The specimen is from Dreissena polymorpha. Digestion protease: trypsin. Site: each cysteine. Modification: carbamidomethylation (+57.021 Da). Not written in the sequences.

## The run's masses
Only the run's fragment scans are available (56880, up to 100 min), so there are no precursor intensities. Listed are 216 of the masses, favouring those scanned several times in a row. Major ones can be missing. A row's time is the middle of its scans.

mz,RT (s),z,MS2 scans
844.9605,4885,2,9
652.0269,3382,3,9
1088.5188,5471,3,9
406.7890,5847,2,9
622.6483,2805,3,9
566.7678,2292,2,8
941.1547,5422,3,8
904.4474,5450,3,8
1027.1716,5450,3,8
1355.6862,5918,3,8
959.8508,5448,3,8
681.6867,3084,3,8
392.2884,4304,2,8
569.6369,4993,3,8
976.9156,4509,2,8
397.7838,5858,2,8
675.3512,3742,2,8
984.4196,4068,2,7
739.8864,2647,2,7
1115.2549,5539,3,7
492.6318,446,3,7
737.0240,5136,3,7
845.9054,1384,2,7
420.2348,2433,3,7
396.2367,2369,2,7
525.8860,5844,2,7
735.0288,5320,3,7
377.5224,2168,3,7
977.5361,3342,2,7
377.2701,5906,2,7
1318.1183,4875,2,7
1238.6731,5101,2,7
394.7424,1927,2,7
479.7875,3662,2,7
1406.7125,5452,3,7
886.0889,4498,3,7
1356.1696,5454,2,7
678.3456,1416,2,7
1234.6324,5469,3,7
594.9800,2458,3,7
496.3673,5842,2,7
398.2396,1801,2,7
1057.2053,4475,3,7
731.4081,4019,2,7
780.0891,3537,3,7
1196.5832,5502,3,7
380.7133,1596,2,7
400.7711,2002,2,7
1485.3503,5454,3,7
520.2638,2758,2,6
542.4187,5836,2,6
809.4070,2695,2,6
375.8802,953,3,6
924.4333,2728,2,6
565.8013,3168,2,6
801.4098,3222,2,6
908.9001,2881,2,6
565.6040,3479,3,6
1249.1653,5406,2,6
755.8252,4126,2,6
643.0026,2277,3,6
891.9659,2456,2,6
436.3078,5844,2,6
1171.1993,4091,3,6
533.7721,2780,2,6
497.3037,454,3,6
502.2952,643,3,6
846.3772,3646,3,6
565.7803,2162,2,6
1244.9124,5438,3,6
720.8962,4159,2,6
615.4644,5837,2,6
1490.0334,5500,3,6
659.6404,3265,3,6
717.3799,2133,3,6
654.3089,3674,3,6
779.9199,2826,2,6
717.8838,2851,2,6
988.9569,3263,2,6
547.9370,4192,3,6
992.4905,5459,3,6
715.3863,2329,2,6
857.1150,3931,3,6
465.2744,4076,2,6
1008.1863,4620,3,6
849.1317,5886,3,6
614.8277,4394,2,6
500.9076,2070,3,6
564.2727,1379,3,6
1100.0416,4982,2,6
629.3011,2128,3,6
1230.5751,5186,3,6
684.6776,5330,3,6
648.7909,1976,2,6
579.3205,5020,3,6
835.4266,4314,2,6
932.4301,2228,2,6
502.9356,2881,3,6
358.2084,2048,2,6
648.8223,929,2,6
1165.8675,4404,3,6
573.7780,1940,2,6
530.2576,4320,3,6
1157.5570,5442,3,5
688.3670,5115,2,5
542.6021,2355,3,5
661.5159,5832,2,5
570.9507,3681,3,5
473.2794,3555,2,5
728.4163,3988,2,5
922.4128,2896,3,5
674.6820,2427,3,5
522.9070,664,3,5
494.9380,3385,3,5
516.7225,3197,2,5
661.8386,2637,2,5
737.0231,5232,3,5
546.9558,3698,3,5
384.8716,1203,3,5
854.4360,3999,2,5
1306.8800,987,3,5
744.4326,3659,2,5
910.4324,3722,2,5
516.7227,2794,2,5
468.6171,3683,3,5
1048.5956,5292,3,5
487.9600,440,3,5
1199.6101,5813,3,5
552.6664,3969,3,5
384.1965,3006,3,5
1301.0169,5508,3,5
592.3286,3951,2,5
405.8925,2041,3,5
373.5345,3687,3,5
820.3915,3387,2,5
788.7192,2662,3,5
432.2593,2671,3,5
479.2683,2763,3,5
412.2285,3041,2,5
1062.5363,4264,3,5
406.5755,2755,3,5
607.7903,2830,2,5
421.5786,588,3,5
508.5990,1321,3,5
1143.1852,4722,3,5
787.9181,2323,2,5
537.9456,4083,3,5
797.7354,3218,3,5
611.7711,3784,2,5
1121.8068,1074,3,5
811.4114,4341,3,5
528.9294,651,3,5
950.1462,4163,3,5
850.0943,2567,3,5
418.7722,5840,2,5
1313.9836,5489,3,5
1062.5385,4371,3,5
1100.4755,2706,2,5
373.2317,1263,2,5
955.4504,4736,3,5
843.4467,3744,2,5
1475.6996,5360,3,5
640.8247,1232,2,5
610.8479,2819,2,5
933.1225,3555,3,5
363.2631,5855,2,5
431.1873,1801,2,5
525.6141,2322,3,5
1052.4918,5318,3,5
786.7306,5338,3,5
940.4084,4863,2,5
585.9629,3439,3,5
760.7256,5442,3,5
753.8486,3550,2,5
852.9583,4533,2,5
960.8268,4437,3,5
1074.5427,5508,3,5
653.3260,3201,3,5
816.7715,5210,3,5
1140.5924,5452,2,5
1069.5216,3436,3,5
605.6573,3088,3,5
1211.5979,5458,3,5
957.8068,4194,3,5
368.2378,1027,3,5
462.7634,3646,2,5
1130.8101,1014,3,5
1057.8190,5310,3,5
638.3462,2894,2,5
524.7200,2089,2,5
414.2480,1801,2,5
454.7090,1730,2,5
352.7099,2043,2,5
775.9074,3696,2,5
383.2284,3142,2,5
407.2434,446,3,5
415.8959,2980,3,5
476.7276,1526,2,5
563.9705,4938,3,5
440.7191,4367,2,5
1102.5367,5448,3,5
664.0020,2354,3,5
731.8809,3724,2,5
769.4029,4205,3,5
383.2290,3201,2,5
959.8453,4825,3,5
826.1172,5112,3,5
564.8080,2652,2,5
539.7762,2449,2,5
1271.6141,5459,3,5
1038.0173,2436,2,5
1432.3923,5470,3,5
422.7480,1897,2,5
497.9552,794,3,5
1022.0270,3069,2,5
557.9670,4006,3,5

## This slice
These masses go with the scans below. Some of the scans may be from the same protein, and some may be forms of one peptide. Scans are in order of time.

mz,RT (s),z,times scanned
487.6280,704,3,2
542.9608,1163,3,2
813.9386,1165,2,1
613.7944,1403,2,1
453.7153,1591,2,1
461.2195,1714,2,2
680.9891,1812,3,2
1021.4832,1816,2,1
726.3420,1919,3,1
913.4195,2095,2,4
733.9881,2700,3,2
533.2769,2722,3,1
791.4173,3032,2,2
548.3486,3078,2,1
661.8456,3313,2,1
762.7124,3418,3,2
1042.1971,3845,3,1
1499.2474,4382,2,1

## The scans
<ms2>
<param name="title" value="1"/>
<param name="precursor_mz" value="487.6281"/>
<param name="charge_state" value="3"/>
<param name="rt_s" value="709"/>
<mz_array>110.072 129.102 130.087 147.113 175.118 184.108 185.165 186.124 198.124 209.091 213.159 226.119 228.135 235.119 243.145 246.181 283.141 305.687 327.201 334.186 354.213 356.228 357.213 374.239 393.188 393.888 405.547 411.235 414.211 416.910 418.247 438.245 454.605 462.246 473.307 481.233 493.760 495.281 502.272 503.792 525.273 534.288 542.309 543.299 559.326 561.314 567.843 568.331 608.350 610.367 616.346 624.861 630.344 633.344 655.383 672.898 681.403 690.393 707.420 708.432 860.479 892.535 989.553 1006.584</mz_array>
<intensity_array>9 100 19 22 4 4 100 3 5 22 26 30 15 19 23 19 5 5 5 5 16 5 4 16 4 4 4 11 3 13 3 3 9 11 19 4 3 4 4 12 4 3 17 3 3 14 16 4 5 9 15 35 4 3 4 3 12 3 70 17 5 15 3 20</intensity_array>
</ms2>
Proposed sequence: VINKNGKPHVQVK - high
Protein: Uncharacterized protein (DPMN_156142, A0A9D4FP92)
Ion assignments: 147.113 = y1 | 246.181 = y2 | 374.239 = y3 | 473.307 = y4 | 610.367 = y5 | 305.687 = y5^2 | 707.420 = y6 | 354.213 = y6^2 | 892.535 = y8 | 1006.584 = y9 | 503.792 = y9^2 | 567.843 = y10^2 | 624.861 = y11^2 | 416.910 = y11^3 | 681.403 = y12^2 | 454.605 = y12^3 | 213.159 = b2 | 327.201 = b3 | 608.350 = b11^2 | 129.102 = y1-H2O | 130.087 = y1-NH3 | 356.228 = y3-H2O | 357.213 = y3-NH3 | 690.393 = y6-NH3 | 989.553 = y9-NH3 | 495.281 = y9-NH3^2 | 559.326 = y10-NH3^2 | 616.346 = y11-NH3^2 | 185.165 = a2 | 186.124 = internal GK | 228.135 = internal IN | 235.119 = internal PH | 243.145 = internal NK | 334.186 = internal PHV | 414.211 = internal NKNG | 462.246 = internal PHVQ | 561.314 = internal PHVQV | 110.072 = H immonium

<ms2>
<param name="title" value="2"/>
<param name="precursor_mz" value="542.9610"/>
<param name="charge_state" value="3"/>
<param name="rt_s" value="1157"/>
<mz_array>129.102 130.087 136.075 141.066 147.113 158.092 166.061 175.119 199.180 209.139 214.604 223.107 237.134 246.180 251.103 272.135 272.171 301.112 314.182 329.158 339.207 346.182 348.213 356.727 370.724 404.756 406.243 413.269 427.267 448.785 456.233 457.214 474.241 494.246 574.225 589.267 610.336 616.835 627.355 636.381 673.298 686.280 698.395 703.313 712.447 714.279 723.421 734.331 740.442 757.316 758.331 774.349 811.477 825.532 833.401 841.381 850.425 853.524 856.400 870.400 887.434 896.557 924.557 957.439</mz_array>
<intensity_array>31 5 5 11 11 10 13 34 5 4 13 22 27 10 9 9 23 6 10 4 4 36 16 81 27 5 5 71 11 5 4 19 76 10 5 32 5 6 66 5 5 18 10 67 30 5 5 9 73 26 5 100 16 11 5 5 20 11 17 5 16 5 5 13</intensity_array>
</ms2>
Proposed sequence: NKRVEIIANDQGNR - high
Protein: Uncharacterized protein (DPMN_156142, A0A9D4FP92)
Ion assignments: 175.119 = y1 | 346.182 = y3 | 474.241 = y4 | 589.267 = y5 | 703.313 = y6 | 774.349 = y7 | 887.434 = y8 | 627.355 = b5 | 314.182 = b5^2 | 740.442 = b6 | 370.724 = b6^2 | 853.524 = b7 | 427.267 = b7^2 | 924.557 = b8 | 158.092 = y1-NH3 | 272.135 = y2-NH3 | 329.158 = y3-NH3 | 456.233 = y4-H2O | 457.214 = y4-NH3 | 686.280 = y6-NH3 | 757.316 = y7-NH3 | 870.400 = y8-NH3 | 610.336 = b5-NH3 | 723.421 = b6-NH3 | 712.447 = a6 | 825.532 = a7 | 301.112 = internal AND

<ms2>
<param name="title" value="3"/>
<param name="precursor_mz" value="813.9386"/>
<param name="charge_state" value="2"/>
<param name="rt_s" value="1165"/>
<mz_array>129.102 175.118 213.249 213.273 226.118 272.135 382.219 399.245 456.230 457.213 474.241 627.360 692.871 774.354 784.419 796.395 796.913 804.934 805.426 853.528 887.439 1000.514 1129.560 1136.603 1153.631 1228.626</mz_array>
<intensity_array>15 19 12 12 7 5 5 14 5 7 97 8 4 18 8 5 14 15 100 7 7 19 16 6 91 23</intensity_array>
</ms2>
Same neutral mass as scan 2, in a different charge state and at about the same time. Recurring here: scan 2's b5, b7, y1, y4, y7 and y8.
Proposed sequence: NKRVEIIANDQGNR - high
Protein: Uncharacterized protein (DPMN_156142, A0A9D4FP92)
Ion assignments: 175.118 = y1 | 474.241 = y4 | 774.354 = y7 | 887.439 = y8 | 1000.514 = y9 | 1129.560 = y10 | 1228.626 = y11 | 692.871 = y12^2 | 399.245 = b3 | 627.360 = b5 | 853.528 = b7 | 1153.631 = b10 | 272.135 = y2-NH3 | 456.230 = y4-H2O | 457.213 = y4-NH3 | 226.118 = b2-NH3 | 382.219 = b3-NH3 | 1136.603 = b10-NH3 | 804.934 = prec-H2O^2 | 805.426 = prec-NH3^2

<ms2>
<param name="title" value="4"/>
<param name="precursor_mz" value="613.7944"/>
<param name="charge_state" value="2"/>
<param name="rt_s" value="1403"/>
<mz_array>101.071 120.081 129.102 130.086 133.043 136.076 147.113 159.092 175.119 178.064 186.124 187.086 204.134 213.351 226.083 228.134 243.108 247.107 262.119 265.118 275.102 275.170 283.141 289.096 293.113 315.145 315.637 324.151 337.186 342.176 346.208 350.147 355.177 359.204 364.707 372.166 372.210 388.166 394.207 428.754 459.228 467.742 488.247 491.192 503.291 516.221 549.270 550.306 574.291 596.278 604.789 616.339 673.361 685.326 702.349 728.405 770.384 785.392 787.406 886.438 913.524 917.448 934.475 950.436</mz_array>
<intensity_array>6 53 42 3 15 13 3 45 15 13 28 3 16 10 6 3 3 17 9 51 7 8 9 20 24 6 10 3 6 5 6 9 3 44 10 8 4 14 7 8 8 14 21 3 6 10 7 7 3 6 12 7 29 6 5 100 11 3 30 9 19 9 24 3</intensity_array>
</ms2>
Proposed sequence: EYFNGKEPSR - high
Protein: Uncharacterized protein (DPMN_156142, A0A9D4FP92)
Ion assignments: 175.119 = y1 | 359.204 = y3 | 488.247 = y4 | 616.339 = y5 | 673.361 = y6 | 337.186 = y6^2 | 787.406 = y7 | 394.207 = y7^2 | 934.475 = y8 | 467.742 = y8^2 | 549.270 = y9^2 | 293.113 = b2 | 342.176 = y3-NH3 | 770.384 = y7-NH3 | 917.448 = y8-NH3 | 459.228 = y8-NH3^2 | 275.102 = b2-H2O | 265.118 = a2 | 604.789 = prec-H2O^2 | 186.124 = internal GK | 262.119 = internal FN | 120.081 = F immonium | 136.076 = Y immonium

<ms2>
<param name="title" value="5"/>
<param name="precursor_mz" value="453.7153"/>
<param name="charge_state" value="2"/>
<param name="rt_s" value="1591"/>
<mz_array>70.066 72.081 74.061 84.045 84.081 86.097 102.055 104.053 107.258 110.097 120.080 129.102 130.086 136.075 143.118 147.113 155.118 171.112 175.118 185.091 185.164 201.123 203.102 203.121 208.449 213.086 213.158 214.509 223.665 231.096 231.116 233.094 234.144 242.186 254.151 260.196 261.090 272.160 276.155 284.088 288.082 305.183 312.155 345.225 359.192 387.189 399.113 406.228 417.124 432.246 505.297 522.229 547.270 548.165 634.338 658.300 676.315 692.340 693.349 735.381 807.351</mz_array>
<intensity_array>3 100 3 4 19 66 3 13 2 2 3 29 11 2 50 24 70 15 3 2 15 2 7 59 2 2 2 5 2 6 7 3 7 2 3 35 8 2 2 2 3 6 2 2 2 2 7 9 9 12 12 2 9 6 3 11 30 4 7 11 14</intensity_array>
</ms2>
Proposed sequence: VMEDGDLK - high
Protein: Uncharacterized protein (DPMN_156142, A0A9D4FP92)
Ion assignments: 147.113 = y1 | 260.196 = y2 | 432.246 = y4 | 547.270 = y5 | 676.315 = y6 | 807.351 = y7 | 231.116 = b2 | 129.102 = y1-H2O | 130.086 = y1-NH3 | 242.186 = y2-H2O | 658.300 = y6-H2O | 203.121 = a2 | 233.094 = internal ME-CO | 261.090 = internal ME | 288.082 = internal DGD | 417.124 = internal EDGD | 72.081 = V immonium | 84.045 = E-H2O immonium | 84.081 = K-NH3 immonium | 86.097 = L/I immonium | 102.055 = E immonium | 104.053 = M immonium
Likely co-fragmented peptide: GLTEVTASK [z=2] - 171.112 = b2 | 234.144 = y2 | 272.160 = b3 | 305.183 = y3 | 406.228 = y4 | 505.297 = y5 | 634.338 = y6

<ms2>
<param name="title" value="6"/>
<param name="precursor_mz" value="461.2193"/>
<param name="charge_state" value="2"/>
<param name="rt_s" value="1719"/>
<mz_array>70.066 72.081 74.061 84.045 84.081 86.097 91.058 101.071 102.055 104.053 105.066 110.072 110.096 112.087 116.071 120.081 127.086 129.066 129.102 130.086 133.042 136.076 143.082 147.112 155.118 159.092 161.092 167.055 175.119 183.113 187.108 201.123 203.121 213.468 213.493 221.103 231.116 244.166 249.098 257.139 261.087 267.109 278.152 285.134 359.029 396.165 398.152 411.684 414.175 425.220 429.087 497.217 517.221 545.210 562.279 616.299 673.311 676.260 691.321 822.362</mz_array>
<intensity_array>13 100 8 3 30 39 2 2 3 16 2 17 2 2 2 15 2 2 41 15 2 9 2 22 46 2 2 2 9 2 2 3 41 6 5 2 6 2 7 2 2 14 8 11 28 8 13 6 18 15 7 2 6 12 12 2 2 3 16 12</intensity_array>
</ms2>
Proposed sequence: VMEHFMK - high
Protein: Uncharacterized protein (DPMN_156142, A0A9D4FP92)
Ion assignments: 147.112 = y1 | 278.152 = y2 | 425.220 = y3 | 562.279 = y4 | 691.321 = y5 | 822.362 = y6 | 411.684 = y6^2 | 231.116 = b2 | 497.217 = b4 | 129.102 = y1-H2O | 130.086 = y1-NH3 | 673.311 = y5-H2O | 203.121 = a2 | 249.098 = internal EH-H2O | 257.139 = internal HF-CO | 267.109 = internal EH | 285.134 = internal HF | 396.165 = internal EHF-H2O | 398.152 = internal MEH | 414.175 = internal EHF | 72.081 = V immonium | 84.045 = E-H2O immonium | 84.081 = K-NH3 immonium | 102.055 = E immonium | 104.053 = M immonium | 110.072 = H immonium | 120.081 = F immonium

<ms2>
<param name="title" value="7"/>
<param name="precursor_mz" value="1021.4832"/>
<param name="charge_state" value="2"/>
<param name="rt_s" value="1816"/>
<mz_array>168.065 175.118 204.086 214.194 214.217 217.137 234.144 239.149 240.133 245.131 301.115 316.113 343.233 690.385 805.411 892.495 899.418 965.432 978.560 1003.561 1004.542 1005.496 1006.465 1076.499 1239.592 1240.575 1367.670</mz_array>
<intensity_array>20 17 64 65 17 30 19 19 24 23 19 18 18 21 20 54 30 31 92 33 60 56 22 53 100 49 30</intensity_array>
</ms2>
Proposed sequence: MINDAEKYAAEDEAQKSK at M+1 - fairly high
Protein: Uncharacterized protein (DPMN_156142, A0A9D4FP92)
Ion assignments: 234.144 = y2 | 690.385 = y6 | 805.411 = y7 | 1005.496 = y9 | 1239.592 = y11 | 1367.670 = y12 | 245.131 = b2 | 965.432 = b8 | 217.137 = a2 | 301.115 = internal NDA | 316.113 = internal DAE

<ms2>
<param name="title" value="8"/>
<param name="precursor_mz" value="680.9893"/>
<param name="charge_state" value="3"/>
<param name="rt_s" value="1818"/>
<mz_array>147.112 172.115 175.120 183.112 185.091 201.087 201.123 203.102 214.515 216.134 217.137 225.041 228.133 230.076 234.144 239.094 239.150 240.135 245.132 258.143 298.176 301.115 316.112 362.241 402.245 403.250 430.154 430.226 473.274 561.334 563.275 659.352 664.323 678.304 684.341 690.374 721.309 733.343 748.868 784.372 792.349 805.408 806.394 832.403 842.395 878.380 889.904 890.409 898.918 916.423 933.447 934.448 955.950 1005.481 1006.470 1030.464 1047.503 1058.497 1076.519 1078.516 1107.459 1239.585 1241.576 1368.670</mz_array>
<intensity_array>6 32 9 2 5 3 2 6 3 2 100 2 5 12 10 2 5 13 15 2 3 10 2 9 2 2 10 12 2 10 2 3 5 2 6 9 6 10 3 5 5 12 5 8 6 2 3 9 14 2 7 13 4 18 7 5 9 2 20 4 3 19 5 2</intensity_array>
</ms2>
Proposed sequence: MINDAEKYAAEDEAQKSK - high
Protein: Uncharacterized protein (DPMN_156142, A0A9D4FP92)
Ion assignments: 147.112 = y1 | 234.144 = y2 | 362.241 = y3 | 561.334 = y5 | 690.374 = y6 | 805.408 = y7 | 934.448 = y8 | 1005.481 = y9 | 1076.519 = y10 | 1239.585 = y11 | 684.341 = y12^2 | 748.868 = y13^2 | 784.372 = y14^2 | 898.918 = y16^2 | 245.132 = b2 | 216.134 = y2-H2O | 473.274 = y4-NH3 | 916.423 = y8-H2O | 1058.497 = y10-H2O | 889.904 = y16-H2O^2 | 890.409 = y16-NH3^2 | 217.137 = a2 | 201.087 = internal AE | 228.133 = internal IN | 230.076 = internal ND | 240.135 = internal EK-H2O | 258.143 = internal EK | 301.115 = internal NDA | 316.112 = internal DAE | 430.154 = internal NDAE

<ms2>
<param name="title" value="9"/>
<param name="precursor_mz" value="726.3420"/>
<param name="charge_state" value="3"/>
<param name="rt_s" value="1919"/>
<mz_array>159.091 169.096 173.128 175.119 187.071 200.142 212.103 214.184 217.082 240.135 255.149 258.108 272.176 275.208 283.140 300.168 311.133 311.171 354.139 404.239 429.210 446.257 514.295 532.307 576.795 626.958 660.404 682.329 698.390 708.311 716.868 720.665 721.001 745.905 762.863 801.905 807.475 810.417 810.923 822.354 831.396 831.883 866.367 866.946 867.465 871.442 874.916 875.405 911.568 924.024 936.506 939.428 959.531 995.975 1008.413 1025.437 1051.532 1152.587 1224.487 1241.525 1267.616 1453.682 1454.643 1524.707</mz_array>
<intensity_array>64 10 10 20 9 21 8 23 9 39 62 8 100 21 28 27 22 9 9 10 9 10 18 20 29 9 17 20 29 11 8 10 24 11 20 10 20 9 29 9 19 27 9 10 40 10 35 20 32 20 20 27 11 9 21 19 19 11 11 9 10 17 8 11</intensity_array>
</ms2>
Proposed sequence: WLESHADADTDEFKEQKK - high
Protein: Uncharacterized protein (DPMN_156142, A0A9D4FP92)
Ion assignments: 275.208 = y2 | 532.307 = y4 | 660.404 = y5 | 807.475 = y6 | 404.239 = y6^2 | 936.506 = y7 | 1051.532 = y8 | 1152.587 = y9 | 576.795 = y9^2 | 1267.616 = y10 | 1453.682 = y12 | 1524.707 = y13 | 762.863 = y13^2 | 831.396 = y14^2 | 874.916 = y15^2 | 939.428 = y16^2 | 995.975 = y17^2 | 300.168 = b2 | 429.210 = b3 | 1025.437 = b9 | 1241.525 = b11 | 514.295 = y4-H2O | 272.176 = a2 | 720.665 = prec-NH3^3 | 187.071 = internal AD | 217.082 = internal ES | 258.108 = internal EQ | 354.139 = internal ESH | 159.091 = W immonium | 721.001 = prec-NH3^3 M+1

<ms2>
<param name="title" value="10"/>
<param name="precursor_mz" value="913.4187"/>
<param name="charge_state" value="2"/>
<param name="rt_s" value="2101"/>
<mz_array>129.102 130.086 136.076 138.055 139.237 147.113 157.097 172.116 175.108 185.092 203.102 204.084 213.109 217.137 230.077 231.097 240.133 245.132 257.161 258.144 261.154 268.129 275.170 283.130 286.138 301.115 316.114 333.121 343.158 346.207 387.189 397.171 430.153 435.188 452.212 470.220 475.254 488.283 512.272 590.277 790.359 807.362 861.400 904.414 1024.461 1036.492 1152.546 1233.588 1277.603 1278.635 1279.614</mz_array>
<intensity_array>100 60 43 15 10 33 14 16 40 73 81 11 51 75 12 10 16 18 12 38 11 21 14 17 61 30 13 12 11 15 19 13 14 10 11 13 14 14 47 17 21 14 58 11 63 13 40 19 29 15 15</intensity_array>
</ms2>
Relative to scan 8, this peptide measures about 215.12 Da lighter. Recurring here: scan 8's b2 and y1. Shifted by that mass: scan 8's y5 to 346.207 (y3 here), y6 to 475.254 (y4 here), y7 to 590.277 (y5 here), y9 to 790.359 (y7 here), y10 to 861.400 (y8 here).
Proposed sequence: MINDAEKYAAEDEAQK - high
Protein: Uncharacterized protein (DPMN_156142, A0A9D4FP92)
Ion assignments: 147.113 = y1 | 275.170 = y2 | 346.207 = y3 | 475.254 = y4 | 590.277 = y5 | 790.359 = y7 | 861.400 = y8 | 1024.461 = y9 | 1152.546 = y10 | 245.132 = b2 | 1036.492 = b9 | 129.102 = y1-H2O | 130.086 = y1-NH3 | 257.161 = y2-H2O | 258.144 = y2-NH3 | 217.137 = a2 | 904.414 = prec-H2O^2 | 301.115 = internal NDA | 316.114 = internal DAE | 435.188 = internal YAAE | 136.076 = Y immonium

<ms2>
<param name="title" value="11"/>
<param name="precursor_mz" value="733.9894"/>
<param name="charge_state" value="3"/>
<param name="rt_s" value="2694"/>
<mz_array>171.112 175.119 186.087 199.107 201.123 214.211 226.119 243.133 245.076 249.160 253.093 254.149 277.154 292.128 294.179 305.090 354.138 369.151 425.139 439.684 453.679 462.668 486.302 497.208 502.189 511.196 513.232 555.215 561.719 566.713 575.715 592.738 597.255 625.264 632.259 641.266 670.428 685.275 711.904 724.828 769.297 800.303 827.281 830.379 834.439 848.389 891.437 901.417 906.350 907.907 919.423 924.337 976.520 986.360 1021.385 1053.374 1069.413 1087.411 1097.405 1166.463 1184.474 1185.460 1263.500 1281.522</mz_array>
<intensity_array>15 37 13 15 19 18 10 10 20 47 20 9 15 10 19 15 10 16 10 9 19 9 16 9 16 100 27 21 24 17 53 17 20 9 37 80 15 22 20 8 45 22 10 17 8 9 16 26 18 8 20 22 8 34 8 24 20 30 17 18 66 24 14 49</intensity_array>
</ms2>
Proposed sequence: LYQGAGGSGGAPPTGEDGDHDEL - fairly high
Protein: Uncharacterized protein (DPMN_156142, A0A9D4FP92)
Ion assignments: 513.232 = y4 | 685.275 = y6 | 800.303 = y7 | 986.360 = y9 | 1087.411 = y10 | 1184.474 = y11 | 592.738 = y11^2 | 1281.522 = y12 | 641.266 = y12^2 | 277.154 = b2 | 848.389 = b10 | 919.423 = b11 | 243.133 = y2-H2O | 1069.413 = y10-H2O | 1166.463 = y11-H2O | 1263.500 = y12-H2O | 632.259 = y12-H2O^2 | 830.379 = b10-H2O | 901.417 = b11-H2O | 249.160 = a2 | 171.112 = internal PT-CO | 186.087 = internal QG | 199.107 = internal PT | 226.119 = internal GAP | 245.076 = internal ED | 253.093 = internal DH | 292.128 = internal YQ | 425.139 = internal DGDH | 597.255 = internal PPTGED

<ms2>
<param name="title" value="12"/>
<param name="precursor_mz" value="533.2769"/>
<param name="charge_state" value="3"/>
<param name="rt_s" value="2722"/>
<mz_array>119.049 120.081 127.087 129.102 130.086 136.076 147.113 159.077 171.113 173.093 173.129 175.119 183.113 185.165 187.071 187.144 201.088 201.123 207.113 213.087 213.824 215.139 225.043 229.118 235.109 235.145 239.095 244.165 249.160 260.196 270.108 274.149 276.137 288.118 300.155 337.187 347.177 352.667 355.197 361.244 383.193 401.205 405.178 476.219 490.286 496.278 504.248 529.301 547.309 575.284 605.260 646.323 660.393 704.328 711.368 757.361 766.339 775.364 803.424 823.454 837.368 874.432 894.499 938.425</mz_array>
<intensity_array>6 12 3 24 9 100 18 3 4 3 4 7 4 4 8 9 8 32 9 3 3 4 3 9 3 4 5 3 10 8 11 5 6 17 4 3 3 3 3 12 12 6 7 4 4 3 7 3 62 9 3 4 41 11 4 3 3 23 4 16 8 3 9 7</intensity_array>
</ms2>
Proposed sequence: M[+15.9949]KEVAEAYLGETIK - high
Protein: Uncharacterized protein (DPMN_156142, A0A9D4FP92)
Ion assignments: 147.113 = y1 | 260.196 = y2 | 361.244 = y3 | 490.286 = y4 | 547.309 = y5 | 660.393 = y6 | 823.454 = y7 | 894.499 = y8 | 276.137 = b2 | 405.178 = b3 | 504.248 = b4 | 575.284 = b5 | 704.328 = b6 | 352.667 = b6^2 | 775.364 = b7 | 938.425 = b8 | 129.102 = y1-H2O | 130.086 = y1-NH3 | 529.301 = y5-H2O | 711.368 = b7-CH4SO | 874.432 = b8-CH4SO | 159.077 = internal GE-CO | 171.113 = internal VA | 173.093 = internal AE-CO | 187.071 = internal GE | 187.144 = internal TI-CO | 201.088 = internal AE | 201.123 = internal EV-CO | 207.113 = internal AY-CO | 215.139 = internal TI | 229.118 = internal EV | 235.109 = internal AY | 270.108 = internal GET-H2O | 288.118 = internal GET | 300.155 = internal EVA | 401.205 = internal LGET | 136.076 = Y immonium

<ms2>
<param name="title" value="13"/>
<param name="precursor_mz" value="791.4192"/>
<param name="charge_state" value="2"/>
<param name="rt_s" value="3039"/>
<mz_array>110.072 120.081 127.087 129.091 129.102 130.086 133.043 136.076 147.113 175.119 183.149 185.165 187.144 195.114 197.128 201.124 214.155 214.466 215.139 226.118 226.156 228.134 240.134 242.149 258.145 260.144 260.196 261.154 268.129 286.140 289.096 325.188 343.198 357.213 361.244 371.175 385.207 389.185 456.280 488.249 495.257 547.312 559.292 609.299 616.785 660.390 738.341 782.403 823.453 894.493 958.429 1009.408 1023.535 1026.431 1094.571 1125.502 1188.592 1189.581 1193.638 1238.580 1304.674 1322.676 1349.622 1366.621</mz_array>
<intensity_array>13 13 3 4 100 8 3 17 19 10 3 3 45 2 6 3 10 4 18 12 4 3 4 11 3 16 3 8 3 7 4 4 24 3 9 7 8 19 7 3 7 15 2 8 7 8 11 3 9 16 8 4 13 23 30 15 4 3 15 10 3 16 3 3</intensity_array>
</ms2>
Compared with scan 12, the neutral mass is about 15.99 Da lighter. Recurring here: scan 12's y1, y2, y3, y5, y6, y7 and y8. Shifted by that mass: scan 12's b2 to 260.144, b3 to 389.185, b5 to 559.292.
Proposed sequence: MKEVAEAYLGETIK - fairly high
Protein: Uncharacterized protein (DPMN_156142, A0A9D4FP92)
Ion assignments: 147.113 = y1 | 260.196 = y2 | 361.244 = y3 | 547.312 = y5 | 660.390 = y6 | 823.453 = y7 | 894.493 = y8 | 1023.535 = y9 | 1094.571 = y10 | 1193.638 = y11 | 1322.676 = y12 | 260.144 = b2 | 389.185 = b3 | 488.249 = b4 | 559.292 = b5 | 129.102 = y1-H2O | 130.086 = y1-NH3 | 1304.674 = y12-H2O | 371.175 = b3-H2O | 782.403 = prec-H2O^2 | 357.213 = internal KEV | 136.076 = Y immonium

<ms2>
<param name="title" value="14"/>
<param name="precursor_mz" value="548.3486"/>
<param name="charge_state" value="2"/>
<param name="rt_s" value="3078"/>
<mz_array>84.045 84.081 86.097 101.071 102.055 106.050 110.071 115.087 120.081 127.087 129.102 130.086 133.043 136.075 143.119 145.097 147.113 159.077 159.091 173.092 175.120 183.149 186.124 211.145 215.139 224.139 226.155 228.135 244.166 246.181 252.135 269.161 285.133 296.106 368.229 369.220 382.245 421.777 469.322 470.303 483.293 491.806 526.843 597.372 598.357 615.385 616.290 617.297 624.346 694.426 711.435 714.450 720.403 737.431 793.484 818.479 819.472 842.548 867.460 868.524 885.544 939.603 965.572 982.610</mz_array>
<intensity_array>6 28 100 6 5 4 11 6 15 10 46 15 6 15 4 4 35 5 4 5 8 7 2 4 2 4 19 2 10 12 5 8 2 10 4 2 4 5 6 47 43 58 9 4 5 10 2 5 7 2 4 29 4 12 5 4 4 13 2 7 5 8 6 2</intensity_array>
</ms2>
Proposed sequence: IPK[+43.0058]VQQLVK - medium; [+43.0058]-IPKVQQLVK - very low
Protein: Uncharacterized protein (DPMN_156142, A0A9D4FP92)
Ion assignments (best match): 147.113 = y1 | 246.181 = y2 | 244.166 = y4^2 | 615.385 = y5 | 714.450 = y6 | 885.544 = y7 | 982.610 = y8 | 491.806 = y8^2 | 211.145 = b2 | 382.245 = b3 | 737.431 = b6 | 369.220 = b6^2 | 129.102 = y1-H2O | 130.086 = y1-NH3 | 598.357 = y5-NH3 | 868.524 = y7-NH3 | 965.572 = y8-NH3 | 483.293 = y8-NH3^2 | 720.403 = b6-NH3 | 183.149 = a2 | 228.135 = internal VQ | 269.161 = internal PK[+43.0058] | 368.229 = internal PK[+43.0058]V | 624.346 = internal PK[+43.0058]VQQ | 84.045 = Q-NH3 immonium | 84.081 = K-NH3 immonium | 86.097 = L/I immonium | 101.071 = Q immonium

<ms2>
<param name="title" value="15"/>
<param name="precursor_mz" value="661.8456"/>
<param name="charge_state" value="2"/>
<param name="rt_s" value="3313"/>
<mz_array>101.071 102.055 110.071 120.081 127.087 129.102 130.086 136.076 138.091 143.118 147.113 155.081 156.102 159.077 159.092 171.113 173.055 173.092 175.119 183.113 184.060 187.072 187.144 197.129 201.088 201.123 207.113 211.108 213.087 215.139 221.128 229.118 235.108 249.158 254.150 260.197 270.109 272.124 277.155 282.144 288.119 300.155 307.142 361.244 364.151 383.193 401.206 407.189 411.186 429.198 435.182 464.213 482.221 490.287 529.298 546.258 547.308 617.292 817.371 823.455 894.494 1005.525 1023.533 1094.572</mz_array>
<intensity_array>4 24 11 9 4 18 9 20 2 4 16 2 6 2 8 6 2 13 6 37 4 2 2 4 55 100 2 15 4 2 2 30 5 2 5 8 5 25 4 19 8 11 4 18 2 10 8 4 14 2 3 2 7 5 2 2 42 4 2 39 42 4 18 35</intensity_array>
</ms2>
Relative to scan 13, the neutral mass is about 259.15 Da lighter. Recurring here: that scan's y1, y2, y3, y5, y7, y8, y9 and y10.
Proposed sequence: EVAEAYLGETIK - high
Protein: Uncharacterized protein (DPMN_156142, A0A9D4FP92)
Ion assignments: 147.113 = y1 | 260.197 = y2 | 361.244 = y3 | 490.287 = y4 | 547.308 = y5 | 823.455 = y7 | 894.494 = y8 | 1023.533 = y9 | 1094.572 = y10 | 229.118 = b2 | 300.155 = b3 | 429.198 = b4 | 129.102 = y1-H2O | 130.086 = y1-NH3 | 529.298 = y5-H2O | 1005.525 = y9-H2O | 211.108 = b2-H2O | 282.144 = b3-H2O | 411.186 = b4-H2O | 482.221 = b5-H2O | 102.055 = a1 | 201.123 = a2 | 401.206 = a4 | 143.118 = internal VA-CO | 159.077 = internal GE-CO | 171.113 = internal VA | 173.092 = internal AE-CO | 187.072 = internal GE | 187.144 = internal TI-CO | 197.129 = internal TI-H2O | 201.088 = internal AE | 207.113 = internal AY-CO | 215.139 = internal TI | 235.108 = internal AY | 249.158 = internal YL-CO | 270.109 = internal GET-H2O | 272.124 = internal AEA | 277.155 = internal YL | 288.119 = internal GET | 364.151 = internal EAY | 136.076 = Y immonium

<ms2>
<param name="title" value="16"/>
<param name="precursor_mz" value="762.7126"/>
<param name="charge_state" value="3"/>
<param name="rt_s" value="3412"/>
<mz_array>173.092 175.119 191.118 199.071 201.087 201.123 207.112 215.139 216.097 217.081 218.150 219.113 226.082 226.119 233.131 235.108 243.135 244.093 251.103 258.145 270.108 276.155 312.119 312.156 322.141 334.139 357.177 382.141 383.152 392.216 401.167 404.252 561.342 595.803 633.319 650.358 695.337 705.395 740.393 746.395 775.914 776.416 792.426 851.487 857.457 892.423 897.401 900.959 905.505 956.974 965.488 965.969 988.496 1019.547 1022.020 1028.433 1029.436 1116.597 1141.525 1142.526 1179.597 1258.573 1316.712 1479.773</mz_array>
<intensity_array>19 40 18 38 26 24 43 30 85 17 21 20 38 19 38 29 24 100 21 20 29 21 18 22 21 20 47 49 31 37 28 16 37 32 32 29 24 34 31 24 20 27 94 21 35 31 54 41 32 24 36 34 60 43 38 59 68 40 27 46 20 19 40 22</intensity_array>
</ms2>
Proposed sequence: NELESYAYSLKNQINDKEK - high
Protein: Uncharacterized protein (DPMN_156142, A0A9D4FP92)
Ion assignments: 276.155 = y2 | 404.252 = y3 | 633.319 = y5 | 746.395 = y6 | 988.496 = y8 | 1116.597 = y9 | 1316.712 = y11 | 1479.773 = y12 | 740.393 = y12^2 | 775.914 = y13^2 | 900.959 = y15^2 | 965.488 = y16^2 | 1022.020 = y17^2 | 244.093 = b2 | 357.177 = b3 | 258.145 = y2-H2O | 650.358 = y11-NH3^2 | 956.974 = y16-NH3^2 | 226.082 = b2-H2O | 216.097 = a2 | 322.141 = internal SYA | 776.416 = y13^2 M+1

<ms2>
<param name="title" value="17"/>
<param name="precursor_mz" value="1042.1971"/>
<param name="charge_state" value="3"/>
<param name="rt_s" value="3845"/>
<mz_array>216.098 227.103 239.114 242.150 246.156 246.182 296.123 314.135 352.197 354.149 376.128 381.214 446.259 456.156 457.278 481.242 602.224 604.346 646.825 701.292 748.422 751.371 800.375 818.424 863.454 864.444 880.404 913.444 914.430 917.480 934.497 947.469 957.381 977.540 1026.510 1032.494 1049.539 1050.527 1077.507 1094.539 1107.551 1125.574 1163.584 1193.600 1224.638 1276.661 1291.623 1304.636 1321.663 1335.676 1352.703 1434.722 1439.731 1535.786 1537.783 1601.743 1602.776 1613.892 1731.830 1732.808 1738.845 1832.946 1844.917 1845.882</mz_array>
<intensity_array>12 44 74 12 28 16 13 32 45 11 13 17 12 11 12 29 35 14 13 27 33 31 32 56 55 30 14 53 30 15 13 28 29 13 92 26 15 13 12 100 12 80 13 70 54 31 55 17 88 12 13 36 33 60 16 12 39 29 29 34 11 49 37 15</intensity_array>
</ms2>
Proposed sequence: KSQIFSTAADNQPTVTIQVFEGERPMTK at M+1 - high
Protein: Uncharacterized protein (DPMN_156142, A0A9D4FP92)
Ion assignments: 818.424 = y7 | 947.469 = y8 | 1094.539 = y9 | 1193.600 = y10 | 1321.663 = y11 | 1434.722 = y12 | 1535.786 = y13 | 1832.946 = y16 | 457.278 = b4 | 604.346 = b5 | 863.454 = b8 | 934.497 = b9 | 1049.539 = b10 | 1163.584 = b11 | 1291.623 = b12 | 1077.507 = y9-NH3 | 1304.636 = y11-NH3 | 917.480 = b9-NH3 | 1032.494 = b10-NH3

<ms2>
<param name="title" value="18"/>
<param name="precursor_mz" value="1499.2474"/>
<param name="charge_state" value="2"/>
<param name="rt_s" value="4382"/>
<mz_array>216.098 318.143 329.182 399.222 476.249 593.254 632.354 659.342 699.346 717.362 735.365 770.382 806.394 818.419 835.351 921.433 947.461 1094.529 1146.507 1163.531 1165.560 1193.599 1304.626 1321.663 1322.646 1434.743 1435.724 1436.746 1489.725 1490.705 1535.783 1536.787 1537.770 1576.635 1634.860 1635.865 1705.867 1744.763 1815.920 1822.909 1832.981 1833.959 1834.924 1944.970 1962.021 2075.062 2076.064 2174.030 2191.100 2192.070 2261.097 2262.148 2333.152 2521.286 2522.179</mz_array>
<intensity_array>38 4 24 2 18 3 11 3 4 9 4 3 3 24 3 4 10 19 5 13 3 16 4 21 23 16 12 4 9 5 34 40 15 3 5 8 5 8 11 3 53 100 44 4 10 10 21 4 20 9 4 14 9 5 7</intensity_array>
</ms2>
Proposed sequence: SQIFSTAADNQPTVTIQVFEGERPMTK at M+2 - low; SQIFSTAADNQPTVTIQ[+0.9840]VFEGERPMTK at M+1 - low
Protein: Uncharacterized protein (DPMN_156142, A0A9D4FP92)
Ion assignments (best match): 632.354 = y5 | 818.419 = y7 | 947.461 = y8 | 1094.529 = y9 | 1193.599 = y10 | 1321.663 = y11 | 1434.743 = y12 | 1535.783 = y13 | 1634.860 = y14 | 2075.062 = y18 | 2261.097 = y20 | 216.098 = b2 | 329.182 = b3 | 476.249 = b4 | 735.365 = b7 | 806.394 = b8 | 921.433 = b9 | 1163.531 = b11 | 1304.626 = y11-NH3 | 1815.920 = y16-NH3 | 717.362 = b7-H2O | 1146.507 = b11-NH3 | 1489.725 = prec-NH3^2 | 399.222 = internal PTVT | 1536.787 = y13 M+1 | 1635.865 = y14 M+1 | 2076.064 = y18 M+1

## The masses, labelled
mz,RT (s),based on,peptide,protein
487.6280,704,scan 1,VINKNGKPHVQVK,Uncharacterized protein (A0A9D4FP92)
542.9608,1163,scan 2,NKRVEIIANDQGNR,Uncharacterized protein (A0A9D4FP92)
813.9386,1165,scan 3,NKRVEIIANDQGNR,Uncharacterized protein (A0A9D4FP92)
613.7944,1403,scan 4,EYFNGKEPSR,Uncharacterized protein (A0A9D4FP92)
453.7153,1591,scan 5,VMEDGDLK,Uncharacterized protein (A0A9D4FP92)
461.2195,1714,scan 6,VMEHFMK,Uncharacterized protein (A0A9D4FP92)
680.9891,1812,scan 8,MINDAEKYAAEDEAQKSK,Uncharacterized protein (A0A9D4FP92)
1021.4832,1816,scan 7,MINDAEKYAAEDEAQKSK at M+1,Uncharacterized protein (A0A9D4FP92)
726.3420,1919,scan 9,WLESHADADTDEFKEQKK,Uncharacterized protein (A0A9D4FP92)
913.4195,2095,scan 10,MINDAEKYAAEDEAQK,Uncharacterized protein (A0A9D4FP92)
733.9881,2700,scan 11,LYQGAGGSGGAPPTGEDGDHDEL,Uncharacterized protein (A0A9D4FP92)
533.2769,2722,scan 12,M[+15.9949]KEVAEAYLGETIK,Uncharacterized protein (A0A9D4FP92)
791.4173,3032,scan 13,MKEVAEAYLGETIK,Uncharacterized protein (A0A9D4FP92)
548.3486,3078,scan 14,IPK[+43.0058]VQQLVK (site uncertain),Uncharacterized protein (A0A9D4FP92)
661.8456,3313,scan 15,EVAEAYLGETIK,Uncharacterized protein (A0A9D4FP92)
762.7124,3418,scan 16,NELESYAYSLKNQINDKEK,Uncharacterized protein (A0A9D4FP92)
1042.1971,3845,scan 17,KSQIFSTAADNQPTVTIQVFEGERPMTK at M+1,Uncharacterized protein (A0A9D4FP92)
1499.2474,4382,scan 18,SQIFSTAADNQPTVTIQVFEGERPMTK at M+2 (uncertain),Uncharacterized protein (A0A9D4FP92)

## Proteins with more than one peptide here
- Scans 1, 2, 3, 4, 5, 6, 7, 8, 9, 10, 11, 12, 13, 14, 15, 16, 17 and 18: 15 peptides of Uncharacterized protein (DPMN_156142, A0A9D4FP92). These scans cover residues 108-121, 180-192, 213-226, 322-328, 405-412, 428-446, 507-534, 601-618, 623-641, 664-681 and 694-716 of its 716 residues.